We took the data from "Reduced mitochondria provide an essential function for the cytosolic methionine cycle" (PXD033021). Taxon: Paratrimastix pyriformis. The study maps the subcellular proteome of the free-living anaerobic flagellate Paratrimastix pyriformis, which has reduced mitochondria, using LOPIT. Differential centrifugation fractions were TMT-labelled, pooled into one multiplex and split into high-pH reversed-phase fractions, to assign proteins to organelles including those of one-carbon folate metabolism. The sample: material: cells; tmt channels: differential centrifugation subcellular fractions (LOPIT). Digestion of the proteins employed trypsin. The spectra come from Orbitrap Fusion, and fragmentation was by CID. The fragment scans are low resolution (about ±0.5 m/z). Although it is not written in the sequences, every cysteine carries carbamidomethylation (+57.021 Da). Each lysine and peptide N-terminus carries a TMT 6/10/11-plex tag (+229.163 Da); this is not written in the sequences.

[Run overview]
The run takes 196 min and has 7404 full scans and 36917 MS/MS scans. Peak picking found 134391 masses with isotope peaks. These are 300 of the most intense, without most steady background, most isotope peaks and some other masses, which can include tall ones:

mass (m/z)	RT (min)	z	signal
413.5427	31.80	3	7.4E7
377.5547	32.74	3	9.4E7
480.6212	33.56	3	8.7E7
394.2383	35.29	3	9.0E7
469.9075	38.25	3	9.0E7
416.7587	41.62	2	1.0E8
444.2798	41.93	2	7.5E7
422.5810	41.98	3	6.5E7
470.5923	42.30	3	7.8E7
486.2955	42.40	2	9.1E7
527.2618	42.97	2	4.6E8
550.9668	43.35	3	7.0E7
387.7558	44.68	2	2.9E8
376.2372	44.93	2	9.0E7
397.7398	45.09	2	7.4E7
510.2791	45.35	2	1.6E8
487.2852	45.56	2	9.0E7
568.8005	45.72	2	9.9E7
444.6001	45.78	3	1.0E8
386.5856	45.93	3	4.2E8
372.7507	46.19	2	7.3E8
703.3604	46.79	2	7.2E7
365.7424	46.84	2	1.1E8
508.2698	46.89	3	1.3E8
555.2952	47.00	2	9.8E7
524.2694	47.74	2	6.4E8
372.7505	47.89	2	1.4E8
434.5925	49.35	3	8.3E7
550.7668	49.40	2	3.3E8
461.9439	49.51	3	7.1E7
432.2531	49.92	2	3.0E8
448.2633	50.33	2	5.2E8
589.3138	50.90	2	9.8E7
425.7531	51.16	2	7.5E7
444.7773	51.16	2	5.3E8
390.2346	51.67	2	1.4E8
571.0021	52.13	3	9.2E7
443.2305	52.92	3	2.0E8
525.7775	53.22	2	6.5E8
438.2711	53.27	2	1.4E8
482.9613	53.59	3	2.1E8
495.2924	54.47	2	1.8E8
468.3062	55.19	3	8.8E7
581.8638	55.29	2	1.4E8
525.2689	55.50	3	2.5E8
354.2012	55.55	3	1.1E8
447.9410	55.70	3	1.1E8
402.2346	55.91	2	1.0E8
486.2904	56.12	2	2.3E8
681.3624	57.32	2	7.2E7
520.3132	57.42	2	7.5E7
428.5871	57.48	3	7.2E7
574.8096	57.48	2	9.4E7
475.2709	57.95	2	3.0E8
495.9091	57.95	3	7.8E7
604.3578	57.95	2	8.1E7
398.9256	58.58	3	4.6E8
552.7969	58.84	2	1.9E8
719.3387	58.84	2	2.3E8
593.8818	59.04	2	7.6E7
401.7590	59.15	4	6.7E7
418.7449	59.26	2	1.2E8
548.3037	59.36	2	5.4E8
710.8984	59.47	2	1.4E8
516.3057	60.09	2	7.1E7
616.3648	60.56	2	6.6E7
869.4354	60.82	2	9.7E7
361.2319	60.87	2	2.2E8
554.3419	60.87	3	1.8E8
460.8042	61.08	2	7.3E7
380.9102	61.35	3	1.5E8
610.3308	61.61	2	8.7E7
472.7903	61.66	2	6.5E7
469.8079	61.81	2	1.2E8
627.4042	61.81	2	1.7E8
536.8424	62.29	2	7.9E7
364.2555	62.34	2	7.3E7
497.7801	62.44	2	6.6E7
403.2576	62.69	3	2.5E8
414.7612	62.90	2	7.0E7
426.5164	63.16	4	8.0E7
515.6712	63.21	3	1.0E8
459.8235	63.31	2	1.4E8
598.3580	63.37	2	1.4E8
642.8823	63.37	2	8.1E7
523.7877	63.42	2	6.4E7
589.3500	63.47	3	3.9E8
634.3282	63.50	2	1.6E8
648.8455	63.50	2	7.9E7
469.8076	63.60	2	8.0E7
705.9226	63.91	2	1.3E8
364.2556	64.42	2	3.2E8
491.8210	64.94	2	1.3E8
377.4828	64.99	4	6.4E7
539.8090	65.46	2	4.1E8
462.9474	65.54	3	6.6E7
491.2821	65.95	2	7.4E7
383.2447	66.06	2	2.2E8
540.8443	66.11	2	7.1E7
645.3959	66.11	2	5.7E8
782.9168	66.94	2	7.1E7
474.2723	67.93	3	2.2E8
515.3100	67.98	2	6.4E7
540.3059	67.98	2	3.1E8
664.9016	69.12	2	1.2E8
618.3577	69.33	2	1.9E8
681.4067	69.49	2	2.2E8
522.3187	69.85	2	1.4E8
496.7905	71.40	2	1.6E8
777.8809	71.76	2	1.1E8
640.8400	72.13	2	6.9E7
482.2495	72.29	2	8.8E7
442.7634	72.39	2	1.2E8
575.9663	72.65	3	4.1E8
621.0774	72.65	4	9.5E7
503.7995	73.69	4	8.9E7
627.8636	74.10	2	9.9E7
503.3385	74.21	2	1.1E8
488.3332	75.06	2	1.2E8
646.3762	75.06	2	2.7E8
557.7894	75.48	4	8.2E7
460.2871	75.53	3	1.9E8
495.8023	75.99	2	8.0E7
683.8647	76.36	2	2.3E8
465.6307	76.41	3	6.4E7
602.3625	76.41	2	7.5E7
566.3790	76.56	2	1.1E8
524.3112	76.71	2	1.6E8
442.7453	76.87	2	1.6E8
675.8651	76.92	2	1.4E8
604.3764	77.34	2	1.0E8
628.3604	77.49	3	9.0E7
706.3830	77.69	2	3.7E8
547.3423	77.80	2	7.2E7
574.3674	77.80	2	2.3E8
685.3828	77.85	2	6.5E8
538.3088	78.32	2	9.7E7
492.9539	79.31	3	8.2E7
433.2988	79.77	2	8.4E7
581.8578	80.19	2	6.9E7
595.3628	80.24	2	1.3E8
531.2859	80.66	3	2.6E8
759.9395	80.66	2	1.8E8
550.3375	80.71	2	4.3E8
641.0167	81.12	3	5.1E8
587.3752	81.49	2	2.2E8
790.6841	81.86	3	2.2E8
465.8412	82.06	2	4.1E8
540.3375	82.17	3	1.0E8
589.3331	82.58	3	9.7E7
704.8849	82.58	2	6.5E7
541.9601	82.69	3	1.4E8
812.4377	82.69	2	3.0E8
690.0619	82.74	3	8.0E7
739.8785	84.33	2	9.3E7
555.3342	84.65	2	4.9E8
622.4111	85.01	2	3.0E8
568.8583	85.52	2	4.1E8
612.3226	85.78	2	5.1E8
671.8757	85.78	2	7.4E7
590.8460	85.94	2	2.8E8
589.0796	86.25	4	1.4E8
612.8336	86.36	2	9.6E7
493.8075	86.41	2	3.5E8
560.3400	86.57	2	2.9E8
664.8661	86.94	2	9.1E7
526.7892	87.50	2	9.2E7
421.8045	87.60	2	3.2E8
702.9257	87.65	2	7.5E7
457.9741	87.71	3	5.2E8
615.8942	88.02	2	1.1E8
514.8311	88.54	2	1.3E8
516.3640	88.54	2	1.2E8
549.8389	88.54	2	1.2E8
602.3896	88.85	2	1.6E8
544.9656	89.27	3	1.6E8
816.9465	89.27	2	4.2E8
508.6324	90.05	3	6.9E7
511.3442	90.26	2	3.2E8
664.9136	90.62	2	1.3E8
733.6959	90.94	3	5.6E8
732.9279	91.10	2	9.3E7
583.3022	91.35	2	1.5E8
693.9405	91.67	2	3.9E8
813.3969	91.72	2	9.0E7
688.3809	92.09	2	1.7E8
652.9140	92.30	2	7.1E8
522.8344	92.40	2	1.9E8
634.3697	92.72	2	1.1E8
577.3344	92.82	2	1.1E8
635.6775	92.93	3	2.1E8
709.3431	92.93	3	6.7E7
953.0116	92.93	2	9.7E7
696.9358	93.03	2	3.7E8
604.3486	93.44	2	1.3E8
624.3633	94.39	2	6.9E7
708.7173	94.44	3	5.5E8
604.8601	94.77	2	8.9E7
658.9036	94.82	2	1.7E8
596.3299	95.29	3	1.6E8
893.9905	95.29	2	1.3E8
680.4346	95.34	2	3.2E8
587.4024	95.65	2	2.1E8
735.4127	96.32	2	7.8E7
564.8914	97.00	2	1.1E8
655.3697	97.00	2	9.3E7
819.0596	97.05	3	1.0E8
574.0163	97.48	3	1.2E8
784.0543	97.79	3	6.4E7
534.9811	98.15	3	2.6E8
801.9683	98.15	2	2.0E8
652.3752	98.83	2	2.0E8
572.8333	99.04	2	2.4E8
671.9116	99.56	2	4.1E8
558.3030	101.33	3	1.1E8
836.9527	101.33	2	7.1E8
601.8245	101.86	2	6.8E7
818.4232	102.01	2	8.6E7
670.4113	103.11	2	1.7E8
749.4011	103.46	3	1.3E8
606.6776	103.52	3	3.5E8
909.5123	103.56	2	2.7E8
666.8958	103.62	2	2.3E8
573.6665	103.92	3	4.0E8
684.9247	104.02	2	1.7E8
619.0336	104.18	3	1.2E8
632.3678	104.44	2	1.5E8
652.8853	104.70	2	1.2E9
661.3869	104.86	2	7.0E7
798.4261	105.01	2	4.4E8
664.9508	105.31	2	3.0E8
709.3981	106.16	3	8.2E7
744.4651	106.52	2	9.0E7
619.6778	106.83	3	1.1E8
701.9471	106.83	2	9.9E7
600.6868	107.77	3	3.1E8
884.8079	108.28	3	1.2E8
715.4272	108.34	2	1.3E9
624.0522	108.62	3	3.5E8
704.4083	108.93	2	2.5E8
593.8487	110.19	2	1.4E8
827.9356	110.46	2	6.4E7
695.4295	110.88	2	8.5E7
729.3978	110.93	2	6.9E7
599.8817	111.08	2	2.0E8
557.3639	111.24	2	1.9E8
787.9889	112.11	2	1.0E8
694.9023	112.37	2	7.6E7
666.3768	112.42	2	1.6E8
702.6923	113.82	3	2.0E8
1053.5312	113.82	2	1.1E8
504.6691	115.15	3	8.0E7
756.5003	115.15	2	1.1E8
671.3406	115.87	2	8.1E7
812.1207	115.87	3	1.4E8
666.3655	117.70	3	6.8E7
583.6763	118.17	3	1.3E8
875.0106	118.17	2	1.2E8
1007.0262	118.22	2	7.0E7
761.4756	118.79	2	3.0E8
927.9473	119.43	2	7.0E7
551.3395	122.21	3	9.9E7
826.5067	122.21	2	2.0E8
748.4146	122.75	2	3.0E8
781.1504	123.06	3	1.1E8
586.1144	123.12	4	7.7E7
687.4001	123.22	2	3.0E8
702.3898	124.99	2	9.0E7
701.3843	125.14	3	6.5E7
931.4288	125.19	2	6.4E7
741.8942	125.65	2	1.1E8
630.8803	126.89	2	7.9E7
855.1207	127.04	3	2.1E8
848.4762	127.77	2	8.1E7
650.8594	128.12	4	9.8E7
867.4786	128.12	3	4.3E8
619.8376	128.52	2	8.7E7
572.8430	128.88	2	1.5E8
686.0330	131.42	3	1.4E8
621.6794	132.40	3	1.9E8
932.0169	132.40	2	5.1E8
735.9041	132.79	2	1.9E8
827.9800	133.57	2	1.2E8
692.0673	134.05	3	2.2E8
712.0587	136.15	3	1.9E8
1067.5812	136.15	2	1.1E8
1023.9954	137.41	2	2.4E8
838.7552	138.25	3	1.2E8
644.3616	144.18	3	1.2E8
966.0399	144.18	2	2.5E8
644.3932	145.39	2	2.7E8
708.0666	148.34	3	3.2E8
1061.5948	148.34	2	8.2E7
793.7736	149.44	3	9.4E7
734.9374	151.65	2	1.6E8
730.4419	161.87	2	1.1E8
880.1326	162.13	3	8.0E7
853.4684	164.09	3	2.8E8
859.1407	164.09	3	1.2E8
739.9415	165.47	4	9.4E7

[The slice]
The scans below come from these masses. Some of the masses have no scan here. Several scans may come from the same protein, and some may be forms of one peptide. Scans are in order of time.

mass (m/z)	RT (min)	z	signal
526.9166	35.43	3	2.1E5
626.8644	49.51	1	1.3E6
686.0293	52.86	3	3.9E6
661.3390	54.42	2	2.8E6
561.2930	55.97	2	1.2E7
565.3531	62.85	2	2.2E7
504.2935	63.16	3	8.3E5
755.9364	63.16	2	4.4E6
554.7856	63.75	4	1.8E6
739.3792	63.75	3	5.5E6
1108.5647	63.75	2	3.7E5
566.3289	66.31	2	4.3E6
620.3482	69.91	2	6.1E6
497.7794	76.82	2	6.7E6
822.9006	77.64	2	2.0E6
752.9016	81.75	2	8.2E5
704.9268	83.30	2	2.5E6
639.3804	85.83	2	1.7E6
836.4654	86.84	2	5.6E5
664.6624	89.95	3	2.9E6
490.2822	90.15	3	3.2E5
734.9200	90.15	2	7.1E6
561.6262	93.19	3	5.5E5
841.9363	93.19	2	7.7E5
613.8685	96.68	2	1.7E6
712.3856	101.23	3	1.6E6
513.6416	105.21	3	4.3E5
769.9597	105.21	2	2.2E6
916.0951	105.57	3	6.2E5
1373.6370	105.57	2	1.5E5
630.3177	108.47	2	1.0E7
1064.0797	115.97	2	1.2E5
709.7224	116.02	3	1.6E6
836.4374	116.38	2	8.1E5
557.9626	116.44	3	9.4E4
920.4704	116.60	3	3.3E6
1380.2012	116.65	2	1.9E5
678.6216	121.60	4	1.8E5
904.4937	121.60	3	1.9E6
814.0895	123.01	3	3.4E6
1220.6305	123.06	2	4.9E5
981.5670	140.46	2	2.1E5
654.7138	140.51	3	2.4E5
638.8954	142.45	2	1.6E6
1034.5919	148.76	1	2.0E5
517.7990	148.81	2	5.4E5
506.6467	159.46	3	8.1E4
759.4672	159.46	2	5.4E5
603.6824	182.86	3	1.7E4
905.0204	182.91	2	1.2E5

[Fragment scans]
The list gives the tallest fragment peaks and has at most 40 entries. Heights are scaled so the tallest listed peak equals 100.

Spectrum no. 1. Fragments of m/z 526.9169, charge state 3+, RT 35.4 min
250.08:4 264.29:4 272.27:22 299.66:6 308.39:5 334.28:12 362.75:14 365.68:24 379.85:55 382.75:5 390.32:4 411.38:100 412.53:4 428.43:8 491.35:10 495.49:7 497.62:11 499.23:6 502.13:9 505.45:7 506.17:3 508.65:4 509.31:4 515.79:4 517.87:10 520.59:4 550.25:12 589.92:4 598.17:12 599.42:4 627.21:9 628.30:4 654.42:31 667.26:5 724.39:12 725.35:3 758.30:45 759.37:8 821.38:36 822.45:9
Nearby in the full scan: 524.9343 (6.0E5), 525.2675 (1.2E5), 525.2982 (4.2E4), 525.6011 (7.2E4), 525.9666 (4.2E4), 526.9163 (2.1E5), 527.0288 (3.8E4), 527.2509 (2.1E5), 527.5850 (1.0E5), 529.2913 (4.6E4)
Proposed sequence: CHACPPPEEPR
Conf.: confident, 99%
Source protein: F-box domain-containing protein (PAPYR_1809, A0ABQ8UY73)
Assignments:
272.27 → y2
627.21 → y5
724.39 → y6
362.75 → y6++
821.38 → y7
411.38 → y7++
491.35 → y8++
390.32 → b1
264.29 → b2++
598.17 → b3
299.66 → b3++
758.30 → b4
379.85 → b4++
428.43 → b5++
589.92 → b8++
654.42 → b9++
517.87 → y9-H2O++
509.31 → b2-H2O
499.23 → a2
628.30 → y5 isotope
725.35 → y6 isotope
759.37 → b4 isotope
822.45 → y7 isotope

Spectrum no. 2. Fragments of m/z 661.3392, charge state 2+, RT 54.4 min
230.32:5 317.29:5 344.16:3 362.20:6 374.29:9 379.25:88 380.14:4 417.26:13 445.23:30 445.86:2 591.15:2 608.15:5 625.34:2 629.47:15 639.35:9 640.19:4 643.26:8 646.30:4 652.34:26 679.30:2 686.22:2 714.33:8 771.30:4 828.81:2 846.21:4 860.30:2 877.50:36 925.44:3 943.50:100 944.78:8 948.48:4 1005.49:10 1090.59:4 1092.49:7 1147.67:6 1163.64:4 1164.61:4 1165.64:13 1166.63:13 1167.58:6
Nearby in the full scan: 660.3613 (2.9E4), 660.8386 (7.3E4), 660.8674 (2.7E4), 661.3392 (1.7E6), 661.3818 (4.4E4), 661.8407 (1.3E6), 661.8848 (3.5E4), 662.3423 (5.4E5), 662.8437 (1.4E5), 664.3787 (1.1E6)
Proposed sequence: SGAPTAGGDFGR
Conf.: confident, 99%
Source protein: F-box domain-containing protein (PAPYR_1809, A0ABQ8UY73)
Assignments:
379.25 → y3
608.15 → y6
679.30 → y7
877.50 → y9
948.48 → y10
1005.49 → y11
317.29 → b1
374.29 → b2
445.23 → b3
643.26 → b5
714.33 → b6
771.30 → b7
943.50 → b9
1090.59 → b10
1147.67 → b11
362.20 → y3-NH3
591.15 → y6-NH3
860.30 → y9-NH3
625.34 → b5-H2O
925.44 → b9-H2O
417.26 → a3
652.34 → p-H2O++
380.14 → y3 isotope

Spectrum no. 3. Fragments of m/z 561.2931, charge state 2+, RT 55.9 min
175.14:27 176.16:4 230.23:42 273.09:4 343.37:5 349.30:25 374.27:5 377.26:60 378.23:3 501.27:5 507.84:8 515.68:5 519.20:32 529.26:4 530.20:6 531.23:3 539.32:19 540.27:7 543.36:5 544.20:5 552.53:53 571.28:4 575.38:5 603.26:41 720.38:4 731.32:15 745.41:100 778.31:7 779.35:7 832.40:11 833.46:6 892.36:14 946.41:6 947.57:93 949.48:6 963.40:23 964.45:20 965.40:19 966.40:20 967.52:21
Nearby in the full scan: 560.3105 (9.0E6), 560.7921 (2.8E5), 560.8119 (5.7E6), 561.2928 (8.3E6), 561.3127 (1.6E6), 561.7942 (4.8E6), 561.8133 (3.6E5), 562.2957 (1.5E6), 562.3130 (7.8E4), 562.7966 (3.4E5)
Proposed sequence: FPEQTDR
Conf.: confident, 98%
Source protein: Reticulon-like protein (PAPYR_1995, A0ABQ8UQI9)
Assignments:
175.14 → y1
519.20 → y4
745.41 → y6
377.26 → b1
603.26 → b3
731.32 → b4
832.40 → b5
947.57 → b6
273.09 → y2-NH3
374.27 → y3-NH3
501.27 → y4-H2O
349.30 → a1
575.38 → a3
552.53 → p-H2O++
378.23 → b1 isotope
833.46 → b5 isotope

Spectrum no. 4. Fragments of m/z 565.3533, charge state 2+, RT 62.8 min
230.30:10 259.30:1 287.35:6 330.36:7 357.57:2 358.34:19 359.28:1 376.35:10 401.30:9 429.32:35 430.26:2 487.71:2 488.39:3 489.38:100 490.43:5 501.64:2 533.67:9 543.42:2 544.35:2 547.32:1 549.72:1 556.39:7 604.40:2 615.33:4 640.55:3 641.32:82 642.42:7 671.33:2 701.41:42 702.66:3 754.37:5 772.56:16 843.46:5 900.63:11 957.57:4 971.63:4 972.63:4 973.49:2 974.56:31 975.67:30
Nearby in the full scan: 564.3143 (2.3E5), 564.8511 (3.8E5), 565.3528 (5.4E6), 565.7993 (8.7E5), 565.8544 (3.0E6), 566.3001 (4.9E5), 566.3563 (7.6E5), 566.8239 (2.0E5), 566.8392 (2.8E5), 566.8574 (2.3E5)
Proposed sequence: GAAPDLK
Conf.: confident, 99%
Source protein: Small nuclear ribonucleoprotein G (PAPYR_4105, A0ABQ8UKH3)
Assignments:
376.35 → y1
489.38 → y2
604.40 → y3
701.41 → y4
772.56 → y5
843.46 → y6
287.35 → b1
358.34 → b2
429.32 → b3
641.32 → b5
330.36 → a2
401.30 → a3
556.39 → p-H2O++
430.26 → b3 isotope
490.43 → y2 isotope
642.42 → b5 isotope

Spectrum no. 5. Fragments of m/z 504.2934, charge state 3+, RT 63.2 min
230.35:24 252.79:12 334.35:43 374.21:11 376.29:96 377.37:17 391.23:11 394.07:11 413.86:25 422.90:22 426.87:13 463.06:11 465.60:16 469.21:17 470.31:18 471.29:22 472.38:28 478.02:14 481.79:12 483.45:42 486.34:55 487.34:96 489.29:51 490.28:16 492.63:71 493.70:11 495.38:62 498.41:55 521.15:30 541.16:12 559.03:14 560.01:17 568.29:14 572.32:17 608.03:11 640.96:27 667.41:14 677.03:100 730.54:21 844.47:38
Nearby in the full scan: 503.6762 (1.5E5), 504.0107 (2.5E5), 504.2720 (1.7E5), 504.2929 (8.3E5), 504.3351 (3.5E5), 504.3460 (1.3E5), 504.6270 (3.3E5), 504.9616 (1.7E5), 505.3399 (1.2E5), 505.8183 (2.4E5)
Proposed sequence: QITGTNYQK
Conf.: probable, 85%
Runners-up: none of these, unlikely, 15%
Source protein: Signal recognition particle subunit SRP72 (PAPYR_2409, A0ABQ8UQB0)
Assignments:
376.29 → y1
252.79 → y2++
667.41 → y3
334.35 → y3++
391.23 → y4++
470.31 → y6++
521.15 → y7++
471.29 → b2
572.32 → b3
730.54 → b5
844.47 → b6
422.90 → b6++
486.34 → y2-H2O
487.34 → y2-NH3
413.86 → b6-H2O++
495.38 → b7-H2O++
568.29 → b8++ or y8-H2O++
498.41 → p-H2O+++
377.37 → y1 isotope

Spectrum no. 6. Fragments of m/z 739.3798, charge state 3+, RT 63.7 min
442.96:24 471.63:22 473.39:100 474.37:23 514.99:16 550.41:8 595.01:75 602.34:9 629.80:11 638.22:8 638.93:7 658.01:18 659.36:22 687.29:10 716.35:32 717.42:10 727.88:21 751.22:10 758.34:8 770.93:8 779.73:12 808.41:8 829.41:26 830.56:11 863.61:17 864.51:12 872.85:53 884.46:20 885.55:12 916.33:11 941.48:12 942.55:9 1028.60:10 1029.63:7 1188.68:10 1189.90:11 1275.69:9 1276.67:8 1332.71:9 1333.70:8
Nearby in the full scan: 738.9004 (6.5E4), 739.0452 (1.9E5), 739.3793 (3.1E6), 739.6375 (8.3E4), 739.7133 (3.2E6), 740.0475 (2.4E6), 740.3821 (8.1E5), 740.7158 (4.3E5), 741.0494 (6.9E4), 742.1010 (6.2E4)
Proposed sequence: DAAAEAASSNASGPAGGEPK
Conf.: confident, 99%
Source protein: AP-3 complex subunit beta (PAPYR_3863, A0ABQ8URH9)
Assignments:
473.39 → y2
602.34 → y3
659.36 → y4
716.35 → y5
884.46 → y7
442.96 → y7++
941.48 → y8
1028.60 → y9
514.99 → y9++
687.29 → b5
758.34 → b6
829.41 → b7
916.33 → b8
1188.68 → b11
595.01 → b11++
1275.69 → b12
638.22 → b12++
1332.71 → b13
751.22 → b15++
779.73 → b16++
872.85 → b18++
658.01 → b13-H2O++
863.61 → b18-H2O++
474.37 → y2 isotope
717.42 → y5 isotope
830.56 → b7 isotope
885.55 → y7 isotope
942.55 → y8 isotope
1029.63 → y9 isotope
1276.67 → b12 isotope
1333.70 → b13 isotope

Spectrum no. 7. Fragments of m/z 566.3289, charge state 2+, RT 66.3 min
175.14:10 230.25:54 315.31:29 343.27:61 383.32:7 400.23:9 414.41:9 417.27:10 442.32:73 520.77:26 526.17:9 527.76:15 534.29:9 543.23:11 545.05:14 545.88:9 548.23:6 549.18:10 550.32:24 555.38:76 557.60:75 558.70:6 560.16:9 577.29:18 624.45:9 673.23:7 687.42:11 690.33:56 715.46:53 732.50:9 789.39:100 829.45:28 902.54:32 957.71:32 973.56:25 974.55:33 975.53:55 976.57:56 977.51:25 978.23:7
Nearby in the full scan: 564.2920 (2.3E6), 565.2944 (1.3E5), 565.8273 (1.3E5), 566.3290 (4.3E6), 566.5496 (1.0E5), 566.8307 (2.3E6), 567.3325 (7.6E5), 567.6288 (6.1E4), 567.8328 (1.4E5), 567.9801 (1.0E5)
Proposed sequence: LVLCNQR
Conf.: confident, 99%
Source protein: AP-3 complex subunit beta (PAPYR_3863, A0ABQ8URH9)
Assignments:
175.14 → y1
417.27 → y3
577.29 → y4
690.33 → y5
789.39 → y6
343.27 → b1
442.32 → b2
555.38 → b3
715.46 → b4
829.45 → b5
400.23 → y3-NH3
560.16 → y4-NH3
673.23 → y5-NH3
315.31 → a1
414.41 → a2
687.42 → a4
557.60 → p-H2O++

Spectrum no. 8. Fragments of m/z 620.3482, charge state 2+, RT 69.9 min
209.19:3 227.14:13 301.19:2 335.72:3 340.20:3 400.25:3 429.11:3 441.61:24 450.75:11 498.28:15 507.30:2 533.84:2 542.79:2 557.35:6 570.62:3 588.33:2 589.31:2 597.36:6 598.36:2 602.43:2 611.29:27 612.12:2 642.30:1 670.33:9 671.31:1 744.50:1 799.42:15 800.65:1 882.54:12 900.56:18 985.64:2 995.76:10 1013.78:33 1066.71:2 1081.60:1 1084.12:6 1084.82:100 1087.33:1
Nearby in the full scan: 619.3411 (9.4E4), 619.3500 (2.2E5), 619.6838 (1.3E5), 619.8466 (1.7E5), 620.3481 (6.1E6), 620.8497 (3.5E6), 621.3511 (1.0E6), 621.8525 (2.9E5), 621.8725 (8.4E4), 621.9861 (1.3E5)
Proposed sequence: AQQIETLAH
Conf.: confident, 99%
Source protein: Reticulon-like protein (PAPYR_1995, A0ABQ8UQI9)
Assignments:
227.14 → y2
340.20 → y3
429.11 → b2
557.35 → b3
670.33 → b4
799.42 → b5
900.56 → b6
1013.78 → b7
1084.82 → b8
209.19 → y2-H2O
882.54 → b6-H2O
995.76 → b7-H2O
611.29 → p-H2O++
671.31 → b4 isotope

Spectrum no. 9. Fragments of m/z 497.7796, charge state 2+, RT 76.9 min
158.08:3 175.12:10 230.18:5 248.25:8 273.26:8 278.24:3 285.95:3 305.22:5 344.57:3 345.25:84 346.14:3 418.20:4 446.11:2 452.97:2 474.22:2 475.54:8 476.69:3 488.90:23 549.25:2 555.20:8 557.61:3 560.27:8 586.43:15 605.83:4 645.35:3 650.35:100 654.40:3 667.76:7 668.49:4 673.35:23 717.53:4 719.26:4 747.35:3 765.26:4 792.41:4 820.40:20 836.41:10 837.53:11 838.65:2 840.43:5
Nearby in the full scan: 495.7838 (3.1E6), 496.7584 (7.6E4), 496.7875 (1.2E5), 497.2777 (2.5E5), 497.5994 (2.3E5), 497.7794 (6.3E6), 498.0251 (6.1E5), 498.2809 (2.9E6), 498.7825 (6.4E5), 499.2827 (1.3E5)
Proposed sequence: no peptide assigned

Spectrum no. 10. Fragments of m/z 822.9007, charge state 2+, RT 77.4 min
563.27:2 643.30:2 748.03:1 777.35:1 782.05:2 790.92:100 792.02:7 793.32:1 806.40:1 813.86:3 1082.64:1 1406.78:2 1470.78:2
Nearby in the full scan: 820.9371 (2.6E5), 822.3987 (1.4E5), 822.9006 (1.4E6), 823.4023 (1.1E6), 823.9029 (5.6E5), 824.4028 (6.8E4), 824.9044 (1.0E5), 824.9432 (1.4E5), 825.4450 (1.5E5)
Proposed sequence: GASVVYM(+15.99)ECLDR
Conf.: probable, 90%
Source protein: Small nuclear ribonucleoprotein G (PAPYR_4105, A0ABQ8UKH3)
Assignments:
563.27 → y4
643.30 → b5
806.40 → b6
1082.64 → b8
1470.78 → b11
813.86 → p-H2O++

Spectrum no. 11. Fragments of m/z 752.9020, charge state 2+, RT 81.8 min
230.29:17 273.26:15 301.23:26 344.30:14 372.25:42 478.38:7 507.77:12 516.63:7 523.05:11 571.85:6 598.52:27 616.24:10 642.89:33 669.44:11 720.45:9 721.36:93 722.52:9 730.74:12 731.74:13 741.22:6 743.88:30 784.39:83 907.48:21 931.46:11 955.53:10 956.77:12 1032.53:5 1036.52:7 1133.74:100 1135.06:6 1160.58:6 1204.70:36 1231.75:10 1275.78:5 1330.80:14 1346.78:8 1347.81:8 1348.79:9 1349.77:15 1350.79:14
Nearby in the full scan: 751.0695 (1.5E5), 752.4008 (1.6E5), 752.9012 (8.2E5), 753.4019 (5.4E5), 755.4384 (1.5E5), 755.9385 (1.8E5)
Proposed sequence: AAPEADFTQAVR
Conf.: confident, 99%
Source protein: AP-3 complex subunit beta (PAPYR_3863, A0ABQ8URH9)
Assignments:
721.36 → y6
907.48 → y8
1036.52 → y9
1133.74 → y10
1204.70 → y11
301.23 → b1
372.25 → b2
598.52 → b4
669.44 → b5
784.39 → b6
931.46 → b7
1032.53 → b8
1160.58 → b9
1231.75 → b10
1330.80 → b11
273.26 → a1
344.30 → a2
743.88 → p-H2O++
722.52 → y6 isotope

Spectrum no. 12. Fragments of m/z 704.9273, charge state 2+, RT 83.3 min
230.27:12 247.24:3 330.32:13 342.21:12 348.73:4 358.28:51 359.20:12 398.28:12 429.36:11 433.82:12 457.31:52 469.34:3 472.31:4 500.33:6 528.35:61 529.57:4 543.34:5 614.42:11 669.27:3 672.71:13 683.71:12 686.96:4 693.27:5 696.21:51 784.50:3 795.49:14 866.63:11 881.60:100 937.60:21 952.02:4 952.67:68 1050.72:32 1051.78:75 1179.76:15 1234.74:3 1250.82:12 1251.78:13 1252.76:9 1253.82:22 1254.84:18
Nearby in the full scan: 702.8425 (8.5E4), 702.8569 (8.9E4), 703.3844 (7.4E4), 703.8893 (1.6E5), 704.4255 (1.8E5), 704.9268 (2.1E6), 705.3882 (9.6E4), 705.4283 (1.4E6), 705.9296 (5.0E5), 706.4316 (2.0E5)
Proposed sequence: QVAPAVAALPSR
Conf.: confident, 99%
Source protein: Signal recognition particle subunit SRP19 (PAPYR_124, A0ABQ8UUX8)
Assignments:
359.20 → y3
472.31 → y4
543.34 → y5
614.42 → y6
784.50 → y8
881.60 → y9
952.67 → y10
1051.78 → y11
358.28 → b1
457.31 → b2
528.35 → b3
795.49 → b6
866.63 → b7
937.60 → b8
1050.72 → b9
1234.74 → b11
342.21 → y3-NH3
330.32 → a1
429.36 → a2
500.33 → a3
696.21 → p-H2O++

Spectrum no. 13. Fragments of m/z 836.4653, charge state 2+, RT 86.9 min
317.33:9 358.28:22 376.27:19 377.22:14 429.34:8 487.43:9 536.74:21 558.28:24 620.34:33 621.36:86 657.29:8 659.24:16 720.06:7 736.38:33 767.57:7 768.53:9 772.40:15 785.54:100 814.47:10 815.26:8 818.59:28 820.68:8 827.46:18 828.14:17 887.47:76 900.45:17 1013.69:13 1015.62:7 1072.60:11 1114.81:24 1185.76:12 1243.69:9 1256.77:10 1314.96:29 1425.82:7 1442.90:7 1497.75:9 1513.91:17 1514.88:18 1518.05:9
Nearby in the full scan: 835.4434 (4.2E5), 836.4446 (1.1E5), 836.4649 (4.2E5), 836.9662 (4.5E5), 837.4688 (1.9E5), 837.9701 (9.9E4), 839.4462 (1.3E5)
Proposed sequence: no reliable match

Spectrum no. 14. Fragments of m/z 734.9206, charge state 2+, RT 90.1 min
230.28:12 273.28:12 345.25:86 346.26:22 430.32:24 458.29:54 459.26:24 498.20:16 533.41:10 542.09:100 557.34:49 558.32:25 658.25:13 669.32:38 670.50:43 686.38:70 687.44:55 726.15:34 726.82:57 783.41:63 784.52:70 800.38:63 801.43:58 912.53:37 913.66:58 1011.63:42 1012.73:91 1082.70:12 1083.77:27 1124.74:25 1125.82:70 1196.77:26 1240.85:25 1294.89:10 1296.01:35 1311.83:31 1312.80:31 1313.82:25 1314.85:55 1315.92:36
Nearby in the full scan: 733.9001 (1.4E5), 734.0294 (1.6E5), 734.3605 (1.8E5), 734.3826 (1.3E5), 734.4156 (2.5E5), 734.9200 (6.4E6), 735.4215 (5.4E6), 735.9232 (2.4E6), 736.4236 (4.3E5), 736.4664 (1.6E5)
Proposed sequence: DIVENPNALVR
Conf.: confident, 99%
Source protein: AP-3 complex subunit beta (PAPYR_3863, A0ABQ8URH9)
Assignments:
669.32 → y6
783.41 → y7
912.53 → y8
1011.63 → y9
1124.74 → y10
345.25 → b1
557.34 → b3
686.38 → b4
800.38 → b5
1082.70 → b8
1294.89 → b10
430.32 → a2
658.25 → a4
458.29 → y4 or b2
726.15 → p-H2O++
558.32 → b3 isotope

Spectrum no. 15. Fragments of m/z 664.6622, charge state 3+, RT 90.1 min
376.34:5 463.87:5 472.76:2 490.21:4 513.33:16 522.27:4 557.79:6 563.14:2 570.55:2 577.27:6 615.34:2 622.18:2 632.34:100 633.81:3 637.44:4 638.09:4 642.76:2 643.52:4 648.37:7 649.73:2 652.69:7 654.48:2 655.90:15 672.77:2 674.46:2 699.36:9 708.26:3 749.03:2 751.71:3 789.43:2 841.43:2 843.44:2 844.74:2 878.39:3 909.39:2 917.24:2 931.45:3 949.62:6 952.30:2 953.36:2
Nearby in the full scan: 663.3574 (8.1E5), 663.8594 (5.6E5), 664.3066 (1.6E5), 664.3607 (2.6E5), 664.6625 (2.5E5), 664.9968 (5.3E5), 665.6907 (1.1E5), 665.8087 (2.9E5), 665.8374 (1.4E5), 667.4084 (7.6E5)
Proposed sequence: no peptide assigned

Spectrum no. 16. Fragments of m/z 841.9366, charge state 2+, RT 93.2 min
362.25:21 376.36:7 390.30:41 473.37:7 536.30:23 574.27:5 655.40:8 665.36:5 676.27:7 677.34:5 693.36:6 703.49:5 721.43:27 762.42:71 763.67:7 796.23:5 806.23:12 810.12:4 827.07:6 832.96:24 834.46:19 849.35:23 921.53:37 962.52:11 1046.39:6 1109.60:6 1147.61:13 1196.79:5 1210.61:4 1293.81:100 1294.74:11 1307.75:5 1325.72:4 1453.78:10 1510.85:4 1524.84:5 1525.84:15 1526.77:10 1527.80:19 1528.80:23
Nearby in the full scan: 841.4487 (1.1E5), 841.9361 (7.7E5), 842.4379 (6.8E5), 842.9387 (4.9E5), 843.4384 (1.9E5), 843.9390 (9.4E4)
Proposed sequence: CPSFLSPECK
Conf.: confident, 99%
Source protein: non-specific serine/threonine protein kinase (PAPYR_10385, A0ABQ8UBR8)
Assignments:
376.36 → y1
536.30 → y2
665.36 → y3
762.42 → y4
849.35 → y5
962.52 → y6
1109.60 → y7
1196.79 → y8
1293.81 → y9
390.30 → b1
574.27 → b3
721.43 → b4
834.46 → b5
921.53 → b6
1147.61 → b8
1307.75 → b9
703.49 → b4-H2O
362.25 → a1
693.36 → a4
832.96 → p-H2O++
1294.74 → y9 isotope

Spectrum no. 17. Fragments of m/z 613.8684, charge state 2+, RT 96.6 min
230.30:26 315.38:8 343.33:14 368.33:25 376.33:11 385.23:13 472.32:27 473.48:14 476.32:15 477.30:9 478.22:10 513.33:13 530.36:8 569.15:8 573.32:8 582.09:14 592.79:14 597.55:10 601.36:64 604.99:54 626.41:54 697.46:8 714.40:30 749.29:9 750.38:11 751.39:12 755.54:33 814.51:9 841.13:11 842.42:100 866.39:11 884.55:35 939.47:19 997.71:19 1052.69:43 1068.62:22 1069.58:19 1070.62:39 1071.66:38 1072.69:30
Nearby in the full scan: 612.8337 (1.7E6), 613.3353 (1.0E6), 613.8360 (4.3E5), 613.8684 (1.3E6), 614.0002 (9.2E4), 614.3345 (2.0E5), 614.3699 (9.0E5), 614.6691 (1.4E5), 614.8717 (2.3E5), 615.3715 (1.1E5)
Proposed sequence: LEELQPLR
Conf.: confident, 99%
Source protein: Zinc finger protein ZPR1 (PAPYR_5223, A0ABQ8UQF1)
Assignments:
385.23 → y3
513.33 → y4
626.41 → y5
755.54 → y6
884.55 → y7
343.33 → b1
472.32 → b2
601.36 → b3
714.40 → b4
842.42 → b5
939.47 → b6
1052.69 → b7
368.33 → y3-NH3
866.39 → y7-H2O
697.46 → b4-NH3
315.38 → a1
573.32 → a3
814.51 → a5
604.99 → p-H2O++

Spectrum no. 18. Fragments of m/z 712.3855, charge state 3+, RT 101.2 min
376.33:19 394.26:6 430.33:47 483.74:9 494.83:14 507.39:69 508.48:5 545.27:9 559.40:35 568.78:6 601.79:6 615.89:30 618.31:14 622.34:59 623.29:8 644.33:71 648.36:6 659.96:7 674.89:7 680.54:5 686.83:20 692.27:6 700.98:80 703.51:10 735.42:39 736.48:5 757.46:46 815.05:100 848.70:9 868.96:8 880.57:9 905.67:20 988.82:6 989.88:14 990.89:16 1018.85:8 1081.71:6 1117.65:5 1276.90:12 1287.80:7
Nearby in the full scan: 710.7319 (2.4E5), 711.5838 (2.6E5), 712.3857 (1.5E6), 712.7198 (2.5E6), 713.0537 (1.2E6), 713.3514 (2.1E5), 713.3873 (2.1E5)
Proposed sequence: TREQDEELGLLDMK
Conf.: confident, 99%
Source protein: Zinc finger protein ZPR1 (PAPYR_5223, A0ABQ8UQF1)
Assignments:
376.33 → y1
507.39 → y2
622.34 → y3
735.42 → y4
848.70 → y5
905.67 → y6
1018.85 → y7
1276.90 → y9
430.33 → b5++
494.83 → b6++
1117.65 → b7
559.40 → b7++
615.89 → b8++
1287.80 → b9
644.33 → b9++
700.98 → b10++
757.46 → b11++
815.05 → b12++
880.57 → b13++
508.48 → y2 isotope
623.29 → y3 isotope
736.48 → y4 isotope

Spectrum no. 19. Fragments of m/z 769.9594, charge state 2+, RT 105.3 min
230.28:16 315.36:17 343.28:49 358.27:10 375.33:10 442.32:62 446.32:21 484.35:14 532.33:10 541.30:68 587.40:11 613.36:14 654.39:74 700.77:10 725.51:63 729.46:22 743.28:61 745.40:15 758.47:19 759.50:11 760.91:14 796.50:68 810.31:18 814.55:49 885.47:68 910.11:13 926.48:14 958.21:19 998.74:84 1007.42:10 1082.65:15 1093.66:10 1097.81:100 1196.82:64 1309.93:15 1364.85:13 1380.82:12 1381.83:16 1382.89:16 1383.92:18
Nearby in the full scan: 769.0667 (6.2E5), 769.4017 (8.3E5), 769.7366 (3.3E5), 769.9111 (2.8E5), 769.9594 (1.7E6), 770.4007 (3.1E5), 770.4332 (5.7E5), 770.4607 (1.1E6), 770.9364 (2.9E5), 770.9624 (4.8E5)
Proposed sequence: LVVIAAPAEEAAR
Conf.: confident, 99%
Source protein: F-box domain-containing protein (PAPYR_1809, A0ABQ8UY73)
Assignments:
446.32 → y4
743.28 → y7
814.55 → y8
885.47 → y9
998.74 → y10
1097.81 → y11
1196.82 → y12
343.28 → b1
442.32 → b2
541.30 → b3
654.39 → b4
725.51 → b5
796.50 → b6
1093.66 → b9
1364.85 → b12
315.36 → a1
760.91 → p-H2O++

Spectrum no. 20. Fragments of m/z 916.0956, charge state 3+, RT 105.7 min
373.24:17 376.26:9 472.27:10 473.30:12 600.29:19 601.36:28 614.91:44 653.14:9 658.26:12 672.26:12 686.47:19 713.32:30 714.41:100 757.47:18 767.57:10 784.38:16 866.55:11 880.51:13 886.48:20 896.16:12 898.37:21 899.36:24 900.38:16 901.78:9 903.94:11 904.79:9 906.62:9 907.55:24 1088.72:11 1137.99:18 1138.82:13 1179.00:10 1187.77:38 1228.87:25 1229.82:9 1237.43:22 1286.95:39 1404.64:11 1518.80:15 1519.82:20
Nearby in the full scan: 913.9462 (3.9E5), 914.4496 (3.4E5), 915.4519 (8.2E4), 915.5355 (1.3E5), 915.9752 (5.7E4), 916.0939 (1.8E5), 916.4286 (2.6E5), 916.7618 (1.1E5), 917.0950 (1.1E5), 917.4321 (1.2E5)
Proposed sequence: DGGAGAEDGDEEADPTLCGEVVVVR
Conf.: probable, 90%
Source protein: F-box domain-containing protein (PAPYR_1809, A0ABQ8UY73)
Assignments:
373.24 → y3
472.27 → y4
757.47 → y7
1228.87 → y11
614.91 → y11++
672.26 → y12++
1518.80 → b14
1088.72 → b20++
1137.99 → b21++
1187.77 → b22++
1237.43 → b23++
1286.95 → b24++
906.62 → b17-H2O++
1229.82 → y11 isotope

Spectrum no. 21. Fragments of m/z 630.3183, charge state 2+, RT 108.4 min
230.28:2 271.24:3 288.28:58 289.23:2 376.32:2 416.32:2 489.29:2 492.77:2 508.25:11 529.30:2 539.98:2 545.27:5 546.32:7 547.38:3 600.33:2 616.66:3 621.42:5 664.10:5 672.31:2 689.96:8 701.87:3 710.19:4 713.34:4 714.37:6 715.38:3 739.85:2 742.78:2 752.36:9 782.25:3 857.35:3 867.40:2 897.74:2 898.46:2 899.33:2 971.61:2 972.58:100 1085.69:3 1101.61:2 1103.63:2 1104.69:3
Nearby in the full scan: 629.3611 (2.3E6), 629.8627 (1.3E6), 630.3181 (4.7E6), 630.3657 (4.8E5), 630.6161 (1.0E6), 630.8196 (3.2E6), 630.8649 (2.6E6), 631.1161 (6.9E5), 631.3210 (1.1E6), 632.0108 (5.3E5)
Proposed sequence: YDMAFDLR
Conf.: confident, 99%
Source protein: AP-3 complex subunit beta (PAPYR_3863, A0ABQ8URH9)
Assignments:
288.28 → y2
752.36 → y6
508.25 → b2
710.19 → b4
857.35 → b5
972.58 → b6
1085.69 → b7
271.24 → y2-NH3

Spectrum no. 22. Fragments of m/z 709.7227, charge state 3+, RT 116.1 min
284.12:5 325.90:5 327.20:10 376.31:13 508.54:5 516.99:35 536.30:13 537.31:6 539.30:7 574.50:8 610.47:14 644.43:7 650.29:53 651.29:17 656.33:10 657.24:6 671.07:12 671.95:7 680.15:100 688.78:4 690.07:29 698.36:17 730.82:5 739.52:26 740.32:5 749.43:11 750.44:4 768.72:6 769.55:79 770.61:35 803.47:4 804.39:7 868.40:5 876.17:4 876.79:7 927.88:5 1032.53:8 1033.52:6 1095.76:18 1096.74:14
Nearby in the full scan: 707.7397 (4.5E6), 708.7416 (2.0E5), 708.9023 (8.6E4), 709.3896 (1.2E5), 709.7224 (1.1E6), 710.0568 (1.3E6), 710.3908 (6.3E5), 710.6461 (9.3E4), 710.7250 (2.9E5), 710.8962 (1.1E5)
Proposed sequence: ILAEIPNDPDAVNCK
Conf.: confident, 99%
Source protein: Signal recognition particle subunit SRP72 (PAPYR_2409, A0ABQ8UQB0)
Assignments:
376.31 → y1
536.30 → y2
650.29 → y3
325.90 → y3++
749.43 → y4
1032.53 → y7
516.99 → y7++
574.50 → y8++
680.15 → y10++
656.33 → b4
769.55 → b5
1095.76 → b8
690.07 → b11++
739.52 → b12++
803.47 → y5-NH3
671.07 → y10-H2O++
539.30 → b8-H2O++
537.31 → y2 isotope
651.29 → y3 isotope
657.24 → b4 isotope
750.44 → y4 isotope
770.61 → b5 isotope
1033.52 → y7 isotope
1096.74 → b8 isotope

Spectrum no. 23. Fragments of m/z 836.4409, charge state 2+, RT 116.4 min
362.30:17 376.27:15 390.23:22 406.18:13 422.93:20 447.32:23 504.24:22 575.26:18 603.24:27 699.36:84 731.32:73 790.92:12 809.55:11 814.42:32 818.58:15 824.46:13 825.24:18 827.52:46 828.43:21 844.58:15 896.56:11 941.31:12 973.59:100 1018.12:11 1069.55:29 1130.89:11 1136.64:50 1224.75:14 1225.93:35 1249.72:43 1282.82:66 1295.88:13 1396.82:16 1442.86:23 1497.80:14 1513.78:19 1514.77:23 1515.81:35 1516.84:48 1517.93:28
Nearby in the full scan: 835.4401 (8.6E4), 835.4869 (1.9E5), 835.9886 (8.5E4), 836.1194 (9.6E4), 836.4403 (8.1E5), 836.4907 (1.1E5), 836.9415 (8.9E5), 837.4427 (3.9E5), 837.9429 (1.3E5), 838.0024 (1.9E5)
Proposed sequence: CGGVQIEYIFTR
Conf.: confident, 99%
Source protein: AP-3 complex subunit beta (PAPYR_3863, A0ABQ8URH9)
Assignments:
699.36 → y5
941.31 → y7
1069.55 → y8
1225.93 → y10
1282.82 → y11
390.23 → b1
447.32 → b2
504.24 → b3
603.24 → b4
731.32 → b5
844.58 → b6
973.59 → b7
1136.64 → b8
1249.72 → b9
1396.82 → b10
1497.80 → b11
362.30 → a1
575.26 → a4
827.52 → p-H2O++

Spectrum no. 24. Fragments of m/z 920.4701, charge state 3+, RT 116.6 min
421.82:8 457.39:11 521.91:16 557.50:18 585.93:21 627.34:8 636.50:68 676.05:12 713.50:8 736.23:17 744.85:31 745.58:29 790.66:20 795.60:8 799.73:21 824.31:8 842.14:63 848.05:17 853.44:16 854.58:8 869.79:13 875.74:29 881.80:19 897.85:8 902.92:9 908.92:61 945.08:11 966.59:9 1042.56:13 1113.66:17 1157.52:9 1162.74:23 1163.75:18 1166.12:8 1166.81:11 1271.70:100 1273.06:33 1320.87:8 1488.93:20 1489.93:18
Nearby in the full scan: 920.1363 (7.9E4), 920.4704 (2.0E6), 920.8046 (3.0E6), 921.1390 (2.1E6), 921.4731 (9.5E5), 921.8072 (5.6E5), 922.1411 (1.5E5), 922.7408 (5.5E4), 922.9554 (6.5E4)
Proposed sequence: ADAPEEAEAGTPAGTPVLGEHTPITV
Conf.: probable, 90%
Source protein: Ammonium transporter Rh type B (PAPYR_852, A0ABQ8UUN7)
Assignments:
853.44 → y8
966.59 → y9
1162.74 → y11
1320.87 → y13
1488.93 → y15
744.85 → y15++
795.60 → y16++
824.31 → y17++
713.50 → b5
421.82 → b6++
457.39 → b7++
1042.56 → b8
521.91 → b8++
1113.66 → b9
557.50 → b9++
585.93 → b10++
1271.70 → b11
636.50 → b11++
799.73 → b15++
848.05 → b16++
897.85 → b17++
1166.12 → b22++
736.23 → y15-H2O++
790.66 → b15-H2O++
945.08 → b18-H2O++
854.58 → y8 isotope
1163.75 → y11 isotope
1489.93 → y15 isotope

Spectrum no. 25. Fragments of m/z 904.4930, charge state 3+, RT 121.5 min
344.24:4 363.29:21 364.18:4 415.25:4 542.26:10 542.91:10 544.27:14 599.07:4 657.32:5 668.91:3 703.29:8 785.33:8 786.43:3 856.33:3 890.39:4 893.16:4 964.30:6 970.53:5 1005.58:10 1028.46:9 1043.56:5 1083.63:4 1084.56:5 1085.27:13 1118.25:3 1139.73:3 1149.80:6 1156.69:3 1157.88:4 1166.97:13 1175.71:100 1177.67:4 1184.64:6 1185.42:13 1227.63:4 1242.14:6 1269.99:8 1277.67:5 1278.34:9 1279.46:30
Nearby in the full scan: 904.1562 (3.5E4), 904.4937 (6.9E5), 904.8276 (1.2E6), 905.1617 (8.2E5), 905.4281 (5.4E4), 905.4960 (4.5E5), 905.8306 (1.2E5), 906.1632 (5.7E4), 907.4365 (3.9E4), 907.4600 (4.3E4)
Proposed sequence: NAELQANLLSAIALSNRPQDSTR
Conf.: probable, 90%
Source protein: Signal recognition particle subunit SRP72 (PAPYR_2409, A0ABQ8UQB0)
Assignments:
363.29 → y3
703.29 → y6
964.30 → y18++
1028.46 → y19++
1084.56 → y20++
1184.64 → y22++
344.24 → b1
415.25 → b2
544.27 → b3
657.32 → b4
785.33 → b5
856.33 → b6
970.53 → b7
1083.63 → b8
542.26 → b8++
1043.56 → y9-NH3
1227.63 → y11-NH3
668.91 → b11-H2O++
364.18 → y3 isotope
786.43 → b5 isotope

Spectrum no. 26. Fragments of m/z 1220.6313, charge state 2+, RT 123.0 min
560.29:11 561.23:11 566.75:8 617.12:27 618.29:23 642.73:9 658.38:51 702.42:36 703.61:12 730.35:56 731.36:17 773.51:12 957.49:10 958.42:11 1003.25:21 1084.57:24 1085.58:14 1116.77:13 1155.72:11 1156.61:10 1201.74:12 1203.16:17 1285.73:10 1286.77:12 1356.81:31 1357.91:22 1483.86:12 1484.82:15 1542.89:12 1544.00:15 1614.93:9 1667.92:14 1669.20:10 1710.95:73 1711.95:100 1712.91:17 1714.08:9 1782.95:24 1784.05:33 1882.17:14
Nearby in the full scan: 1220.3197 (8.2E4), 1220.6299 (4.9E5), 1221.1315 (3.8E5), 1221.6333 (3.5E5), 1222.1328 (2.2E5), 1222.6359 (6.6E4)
Proposed sequence: DSQGLPAGEAAGAEAIDQLELR
Conf.: probable, 90%
Source protein: Signal recognition particle subunit SRP72 (PAPYR_2409, A0ABQ8UQB0)
Assignments:
658.38 → y5
773.51 → y6
957.49 → y8
1285.73 → y12
1356.81 → y13
1542.89 → y15
1710.95 → y17
560.29 → b3
730.35 → b5
1084.57 → b9
1155.72 → b10
1483.86 → b14
1667.92 → b16
1782.95 → b17
702.42 → a5
731.36 → b5 isotope
1085.58 → b9 isotope
1156.61 → b10 isotope
1357.91 → y13 isotope
1784.05 → b17 isotope

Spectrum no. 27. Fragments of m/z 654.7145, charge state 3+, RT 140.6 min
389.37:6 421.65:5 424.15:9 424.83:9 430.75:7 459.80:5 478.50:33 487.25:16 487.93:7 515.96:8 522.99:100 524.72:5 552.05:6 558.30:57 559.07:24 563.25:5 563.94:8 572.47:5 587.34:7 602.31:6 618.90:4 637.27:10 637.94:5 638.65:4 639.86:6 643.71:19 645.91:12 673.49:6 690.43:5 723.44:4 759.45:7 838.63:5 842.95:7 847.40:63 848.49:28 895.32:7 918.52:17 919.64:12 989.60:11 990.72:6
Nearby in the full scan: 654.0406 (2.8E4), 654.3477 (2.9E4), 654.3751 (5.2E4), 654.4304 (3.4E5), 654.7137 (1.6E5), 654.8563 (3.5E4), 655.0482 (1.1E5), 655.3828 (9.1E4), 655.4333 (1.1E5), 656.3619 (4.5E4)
Proposed sequence: AVYPVTLAAPYGELLR
Conf.: probable, 90%
Source protein: AP-3 complex subunit beta (PAPYR_3863, A0ABQ8URH9)
Assignments:
587.34 → y5
847.40 → y7
424.15 → y7++
918.52 → y8
459.80 → y8++
989.60 → y9
552.05 → y10++
602.31 → y11++
563.25 → b3
759.45 → b5
522.99 → b8++
558.30 → b9++
487.25 → b7++ or y9-NH3++
848.49 → y7 isotope
919.64 → y8 isotope
990.72 → y9 isotope

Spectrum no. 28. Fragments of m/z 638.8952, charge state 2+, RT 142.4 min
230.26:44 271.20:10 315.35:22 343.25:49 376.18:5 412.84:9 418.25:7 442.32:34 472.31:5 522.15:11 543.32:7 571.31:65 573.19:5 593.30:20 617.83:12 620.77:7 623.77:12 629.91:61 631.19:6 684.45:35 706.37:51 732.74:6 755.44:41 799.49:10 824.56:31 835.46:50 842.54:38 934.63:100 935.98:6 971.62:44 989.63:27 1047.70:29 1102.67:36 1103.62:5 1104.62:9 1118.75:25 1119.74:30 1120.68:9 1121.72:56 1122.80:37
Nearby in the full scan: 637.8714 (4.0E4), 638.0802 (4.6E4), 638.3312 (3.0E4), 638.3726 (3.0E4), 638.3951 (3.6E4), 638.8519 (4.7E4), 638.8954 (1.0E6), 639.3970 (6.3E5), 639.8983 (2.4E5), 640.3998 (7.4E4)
Proposed sequence: LVEVATFLR
Conf.: confident, 99%
Source protein: cGMP-dependent kinase 9-1 (PAPYR_5239, A0ABQ8UIA7)
Assignments:
706.37 → y6
835.46 → y7
934.63 → y8
343.25 → b1
442.32 → b2
571.31 → b3
842.54 → b6
989.63 → b7
1102.67 → b8
271.20 → y2-NH3
971.62 → b7-H2O
315.35 → a1
543.32 → a3
629.91 → p-H2O++
1103.62 → b8 isotope

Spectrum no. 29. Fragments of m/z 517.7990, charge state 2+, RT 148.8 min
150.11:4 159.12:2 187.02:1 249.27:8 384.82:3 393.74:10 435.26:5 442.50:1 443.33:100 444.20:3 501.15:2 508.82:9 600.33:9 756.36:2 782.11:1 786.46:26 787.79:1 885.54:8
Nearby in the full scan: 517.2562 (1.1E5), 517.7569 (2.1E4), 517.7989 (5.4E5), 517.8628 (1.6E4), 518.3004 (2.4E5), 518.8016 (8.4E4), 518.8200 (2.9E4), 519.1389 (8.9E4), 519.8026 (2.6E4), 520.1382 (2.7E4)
Proposed sequence: ASIVWVM
Conf.: confident, 99%
Source protein: AP-3 complex subunit beta (PAPYR_3863, A0ABQ8URH9)
Assignments:
150.11 → y1
249.27 → y2
435.26 → y3
600.33 → b4
786.46 → b5
885.54 → b6
508.82 → p-H2O++
159.12 → immonium W

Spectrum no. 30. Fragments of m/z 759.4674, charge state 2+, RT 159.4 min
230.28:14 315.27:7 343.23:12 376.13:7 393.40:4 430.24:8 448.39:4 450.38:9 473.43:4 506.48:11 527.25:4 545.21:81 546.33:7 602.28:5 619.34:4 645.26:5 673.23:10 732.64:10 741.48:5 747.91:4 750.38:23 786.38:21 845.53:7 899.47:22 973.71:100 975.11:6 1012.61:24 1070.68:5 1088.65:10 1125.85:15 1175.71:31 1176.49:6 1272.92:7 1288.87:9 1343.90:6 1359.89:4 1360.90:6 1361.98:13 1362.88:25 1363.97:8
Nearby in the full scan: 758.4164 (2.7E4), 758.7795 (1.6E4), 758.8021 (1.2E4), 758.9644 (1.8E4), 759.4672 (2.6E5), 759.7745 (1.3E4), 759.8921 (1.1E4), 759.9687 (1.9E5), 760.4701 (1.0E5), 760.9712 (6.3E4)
Proposed sequence: LSDGALLLIFAR
Conf.: confident, 99%
Source protein: F-box domain-containing protein (PAPYR_1809, A0ABQ8UY73)
Assignments:
393.40 → y3
506.48 → y4
619.34 → y5
732.64 → y6
845.53 → y7
973.71 → y9
1088.65 → y10
1175.71 → y11
343.23 → b1
430.24 → b2
545.21 → b3
673.23 → b5
786.38 → b6
899.47 → b7
1012.61 → b8
1125.85 → b9
1272.92 → b10
1343.90 → b11
376.13 → y3-NH3
1070.68 → y10-H2O
527.25 → b3-H2O
315.27 → a1
645.26 → a5
750.38 → p-H2O++
546.33 → b3 isotope

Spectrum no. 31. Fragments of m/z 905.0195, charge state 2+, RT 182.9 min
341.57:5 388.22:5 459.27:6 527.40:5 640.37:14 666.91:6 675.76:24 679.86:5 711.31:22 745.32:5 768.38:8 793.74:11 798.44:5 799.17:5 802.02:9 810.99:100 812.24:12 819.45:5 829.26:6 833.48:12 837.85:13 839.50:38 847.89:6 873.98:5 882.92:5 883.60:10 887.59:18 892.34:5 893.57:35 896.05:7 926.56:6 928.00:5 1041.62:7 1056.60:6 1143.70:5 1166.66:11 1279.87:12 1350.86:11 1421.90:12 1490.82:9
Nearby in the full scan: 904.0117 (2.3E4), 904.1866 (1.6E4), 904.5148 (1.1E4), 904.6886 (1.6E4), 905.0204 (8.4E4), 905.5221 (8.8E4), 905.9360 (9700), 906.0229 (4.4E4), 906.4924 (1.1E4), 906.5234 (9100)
Proposed sequence: AILQLDPADLAAQAGL
Conf.: confident, 99%
Source protein: Signal recognition particle subunit SRP72 (PAPYR_2409, A0ABQ8UQB0)
Assignments:
388.22 → y4
459.27 → y5
926.56 → y10
1041.62 → y11
527.40 → b3
883.60 → b6
1166.66 → b9
1279.87 → b10
1350.86 → b11
1421.90 → b12
1490.82 → y15-H2O
896.05 → p-H2O++

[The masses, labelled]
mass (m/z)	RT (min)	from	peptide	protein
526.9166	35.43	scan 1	CHACPPPEEPR	F-box domain-containing protein (A0ABQ8UY73)
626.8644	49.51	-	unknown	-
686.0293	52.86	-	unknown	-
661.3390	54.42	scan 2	SGAPTAGGDFGR	F-box domain-containing protein (A0ABQ8UY73)
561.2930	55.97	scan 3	FPEQTDR	Reticulon-like protein (A0ABQ8UQI9)
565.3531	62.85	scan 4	GAAPDLK	Small nuclear ribonucleoprotein G (A0ABQ8UKH3)
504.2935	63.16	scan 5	QITGTNYQK	Signal recognition particle subunit SRP72 (A0ABQ8UQB0)
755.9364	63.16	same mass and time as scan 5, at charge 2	QITGTNYQK	Signal recognition particle subunit SRP72 (A0ABQ8UQB0)
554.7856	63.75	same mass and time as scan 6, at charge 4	DAAAEAASSNASGPAGGEPK	AP-3 complex subunit beta (A0ABQ8URH9)
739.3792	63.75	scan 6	DAAAEAASSNASGPAGGEPK	AP-3 complex subunit beta (A0ABQ8URH9)
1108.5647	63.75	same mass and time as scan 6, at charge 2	DAAAEAASSNASGPAGGEPK	AP-3 complex subunit beta (A0ABQ8URH9)
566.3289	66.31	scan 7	LVLCNQR	AP-3 complex subunit beta (A0ABQ8URH9)
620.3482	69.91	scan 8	AQQIETLAH	Reticulon-like protein (A0ABQ8UQI9)
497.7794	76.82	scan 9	unknown	-
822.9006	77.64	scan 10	GASVVYM(+15.99)ECLDR	Small nuclear ribonucleoprotein G (A0ABQ8UKH3)
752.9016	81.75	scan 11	AAPEADFTQAVR	AP-3 complex subunit beta (A0ABQ8URH9)
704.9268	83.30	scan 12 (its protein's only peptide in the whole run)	QVAPAVAALPSR	Signal recognition particle subunit SRP19 (A0ABQ8UUX8) (rests on one peptide)
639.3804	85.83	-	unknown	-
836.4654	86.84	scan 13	unknown	-
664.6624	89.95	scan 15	unknown	-
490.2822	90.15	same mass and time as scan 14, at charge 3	DIVENPNALVR	AP-3 complex subunit beta (A0ABQ8URH9)
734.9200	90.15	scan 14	DIVENPNALVR	AP-3 complex subunit beta (A0ABQ8URH9)
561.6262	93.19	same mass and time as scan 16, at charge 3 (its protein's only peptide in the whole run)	CPSFLSPECK	non-specific serine/threonine protein kinase (A0ABQ8UBR8) (rests on one peptide)
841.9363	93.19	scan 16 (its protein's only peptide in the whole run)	CPSFLSPECK	non-specific serine/threonine protein kinase (A0ABQ8UBR8) (rests on one peptide)
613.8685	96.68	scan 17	LEELQPLR	Zinc finger protein ZPR1 (A0ABQ8UQF1)
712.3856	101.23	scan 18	TREQDEELGLLDMK	Zinc finger protein ZPR1 (A0ABQ8UQF1)
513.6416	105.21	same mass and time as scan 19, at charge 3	LVVIAAPAEEAAR	F-box domain-containing protein (A0ABQ8UY73)
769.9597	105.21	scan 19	LVVIAAPAEEAAR	F-box domain-containing protein (A0ABQ8UY73)
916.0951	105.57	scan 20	DGGAGAEDGDEEADPTLCGEVVVVR	F-box domain-containing protein (A0ABQ8UY73)
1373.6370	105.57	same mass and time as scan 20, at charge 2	DGGAGAEDGDEEADPTLCGEVVVVR	F-box domain-containing protein (A0ABQ8UY73)
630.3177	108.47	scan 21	YDMAFDLR	AP-3 complex subunit beta (A0ABQ8URH9)
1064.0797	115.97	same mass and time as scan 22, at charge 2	ILAEIPNDPDAVNCK	Signal recognition particle subunit SRP72 (A0ABQ8UQB0)
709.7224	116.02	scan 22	ILAEIPNDPDAVNCK	Signal recognition particle subunit SRP72 (A0ABQ8UQB0)
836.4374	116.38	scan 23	CGGVQIEYIFTR	AP-3 complex subunit beta (A0ABQ8URH9)
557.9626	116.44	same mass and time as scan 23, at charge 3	CGGVQIEYIFTR	AP-3 complex subunit beta (A0ABQ8URH9)
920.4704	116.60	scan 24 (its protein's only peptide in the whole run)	ADAPEEAEAGTPAGTPVLGEHTPITV	Ammonium transporter Rh type B (A0ABQ8UUN7) (rests on one peptide)
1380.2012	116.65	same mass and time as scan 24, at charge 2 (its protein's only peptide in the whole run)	ADAPEEAEAGTPAGTPVLGEHTPITV	Ammonium transporter Rh type B (A0ABQ8UUN7) (rests on one peptide)
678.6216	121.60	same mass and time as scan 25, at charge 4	NAELQANLLSAIALSNRPQDSTR	Signal recognition particle subunit SRP72 (A0ABQ8UQB0)
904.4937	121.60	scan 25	NAELQANLLSAIALSNRPQDSTR	Signal recognition particle subunit SRP72 (A0ABQ8UQB0)
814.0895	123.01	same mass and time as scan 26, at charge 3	DSQGLPAGEAAGAEAIDQLELR	Signal recognition particle subunit SRP72 (A0ABQ8UQB0)
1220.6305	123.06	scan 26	DSQGLPAGEAAGAEAIDQLELR	Signal recognition particle subunit SRP72 (A0ABQ8UQB0)
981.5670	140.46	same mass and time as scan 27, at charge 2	AVYPVTLAAPYGELLR	AP-3 complex subunit beta (A0ABQ8URH9)
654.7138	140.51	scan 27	AVYPVTLAAPYGELLR	AP-3 complex subunit beta (A0ABQ8URH9)
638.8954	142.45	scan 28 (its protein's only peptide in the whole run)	LVEVATFLR	cGMP-dependent kinase 9-1 (A0ABQ8UIA7) (rests on one peptide)
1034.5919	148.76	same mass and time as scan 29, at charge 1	ASIVWVM	AP-3 complex subunit beta (A0ABQ8URH9)
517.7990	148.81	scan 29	ASIVWVM	AP-3 complex subunit beta (A0ABQ8URH9)
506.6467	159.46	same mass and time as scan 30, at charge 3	LSDGALLLIFAR	F-box domain-containing protein (A0ABQ8UY73)
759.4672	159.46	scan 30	LSDGALLLIFAR	F-box domain-containing protein (A0ABQ8UY73)
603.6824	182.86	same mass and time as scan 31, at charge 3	AILQLDPADLAAQAGL	Signal recognition particle subunit SRP72 (A0ABQ8UQB0)
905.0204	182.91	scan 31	AILQLDPADLAAQAGL	Signal recognition particle subunit SRP72 (A0ABQ8UQB0)

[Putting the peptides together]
- Scans 1, 2, 19, 20 and 30: 5 peptides of F-box domain-containing protein (PAPYR_1809, A0ABQ8UY73). These scans cover residues 205-216, 967-977, 983-1007, 1139-1151 and 1380-1391 of its 1918 residues.
- Scans 3 and 8: 2 peptides of Reticulon-like protein (PAPYR_1995, A0ABQ8UQI9). These scans cover residues 134-142 and 214-220 of its 271 residues.
- Scans 4 and 10: 2 peptides of Small nuclear ribonucleoprotein G (PAPYR_4105, A0ABQ8UKH3). These scans cover residues 6-12 and 66-77 of its 79 residues.
- Scans 5, 22, 25, 26 and 31: 5 peptides of Signal recognition particle subunit SRP72 (PAPYR_2409, A0ABQ8UQB0). These scans cover residues 35-49, 138-160, 475-490, 505-526 and 630-638 of its 685 residues.
- Scans 6, 7, 11, 14, 21, 23, 27 and 29: 8 peptides of AP-3 complex subunit beta (PAPYR_3863, A0ABQ8URH9). These scans cover residues 96-106, 244-263, 349-360, 542-548, 609-616, 832-838, 840-851 and 938-953 of its 1070 residues.
- Scans 17 and 18: 2 peptides of Zinc finger protein ZPR1 (PAPYR_5223, A0ABQ8UQF1). These scans cover residues 169-176 and 505-518 of its 555 residues.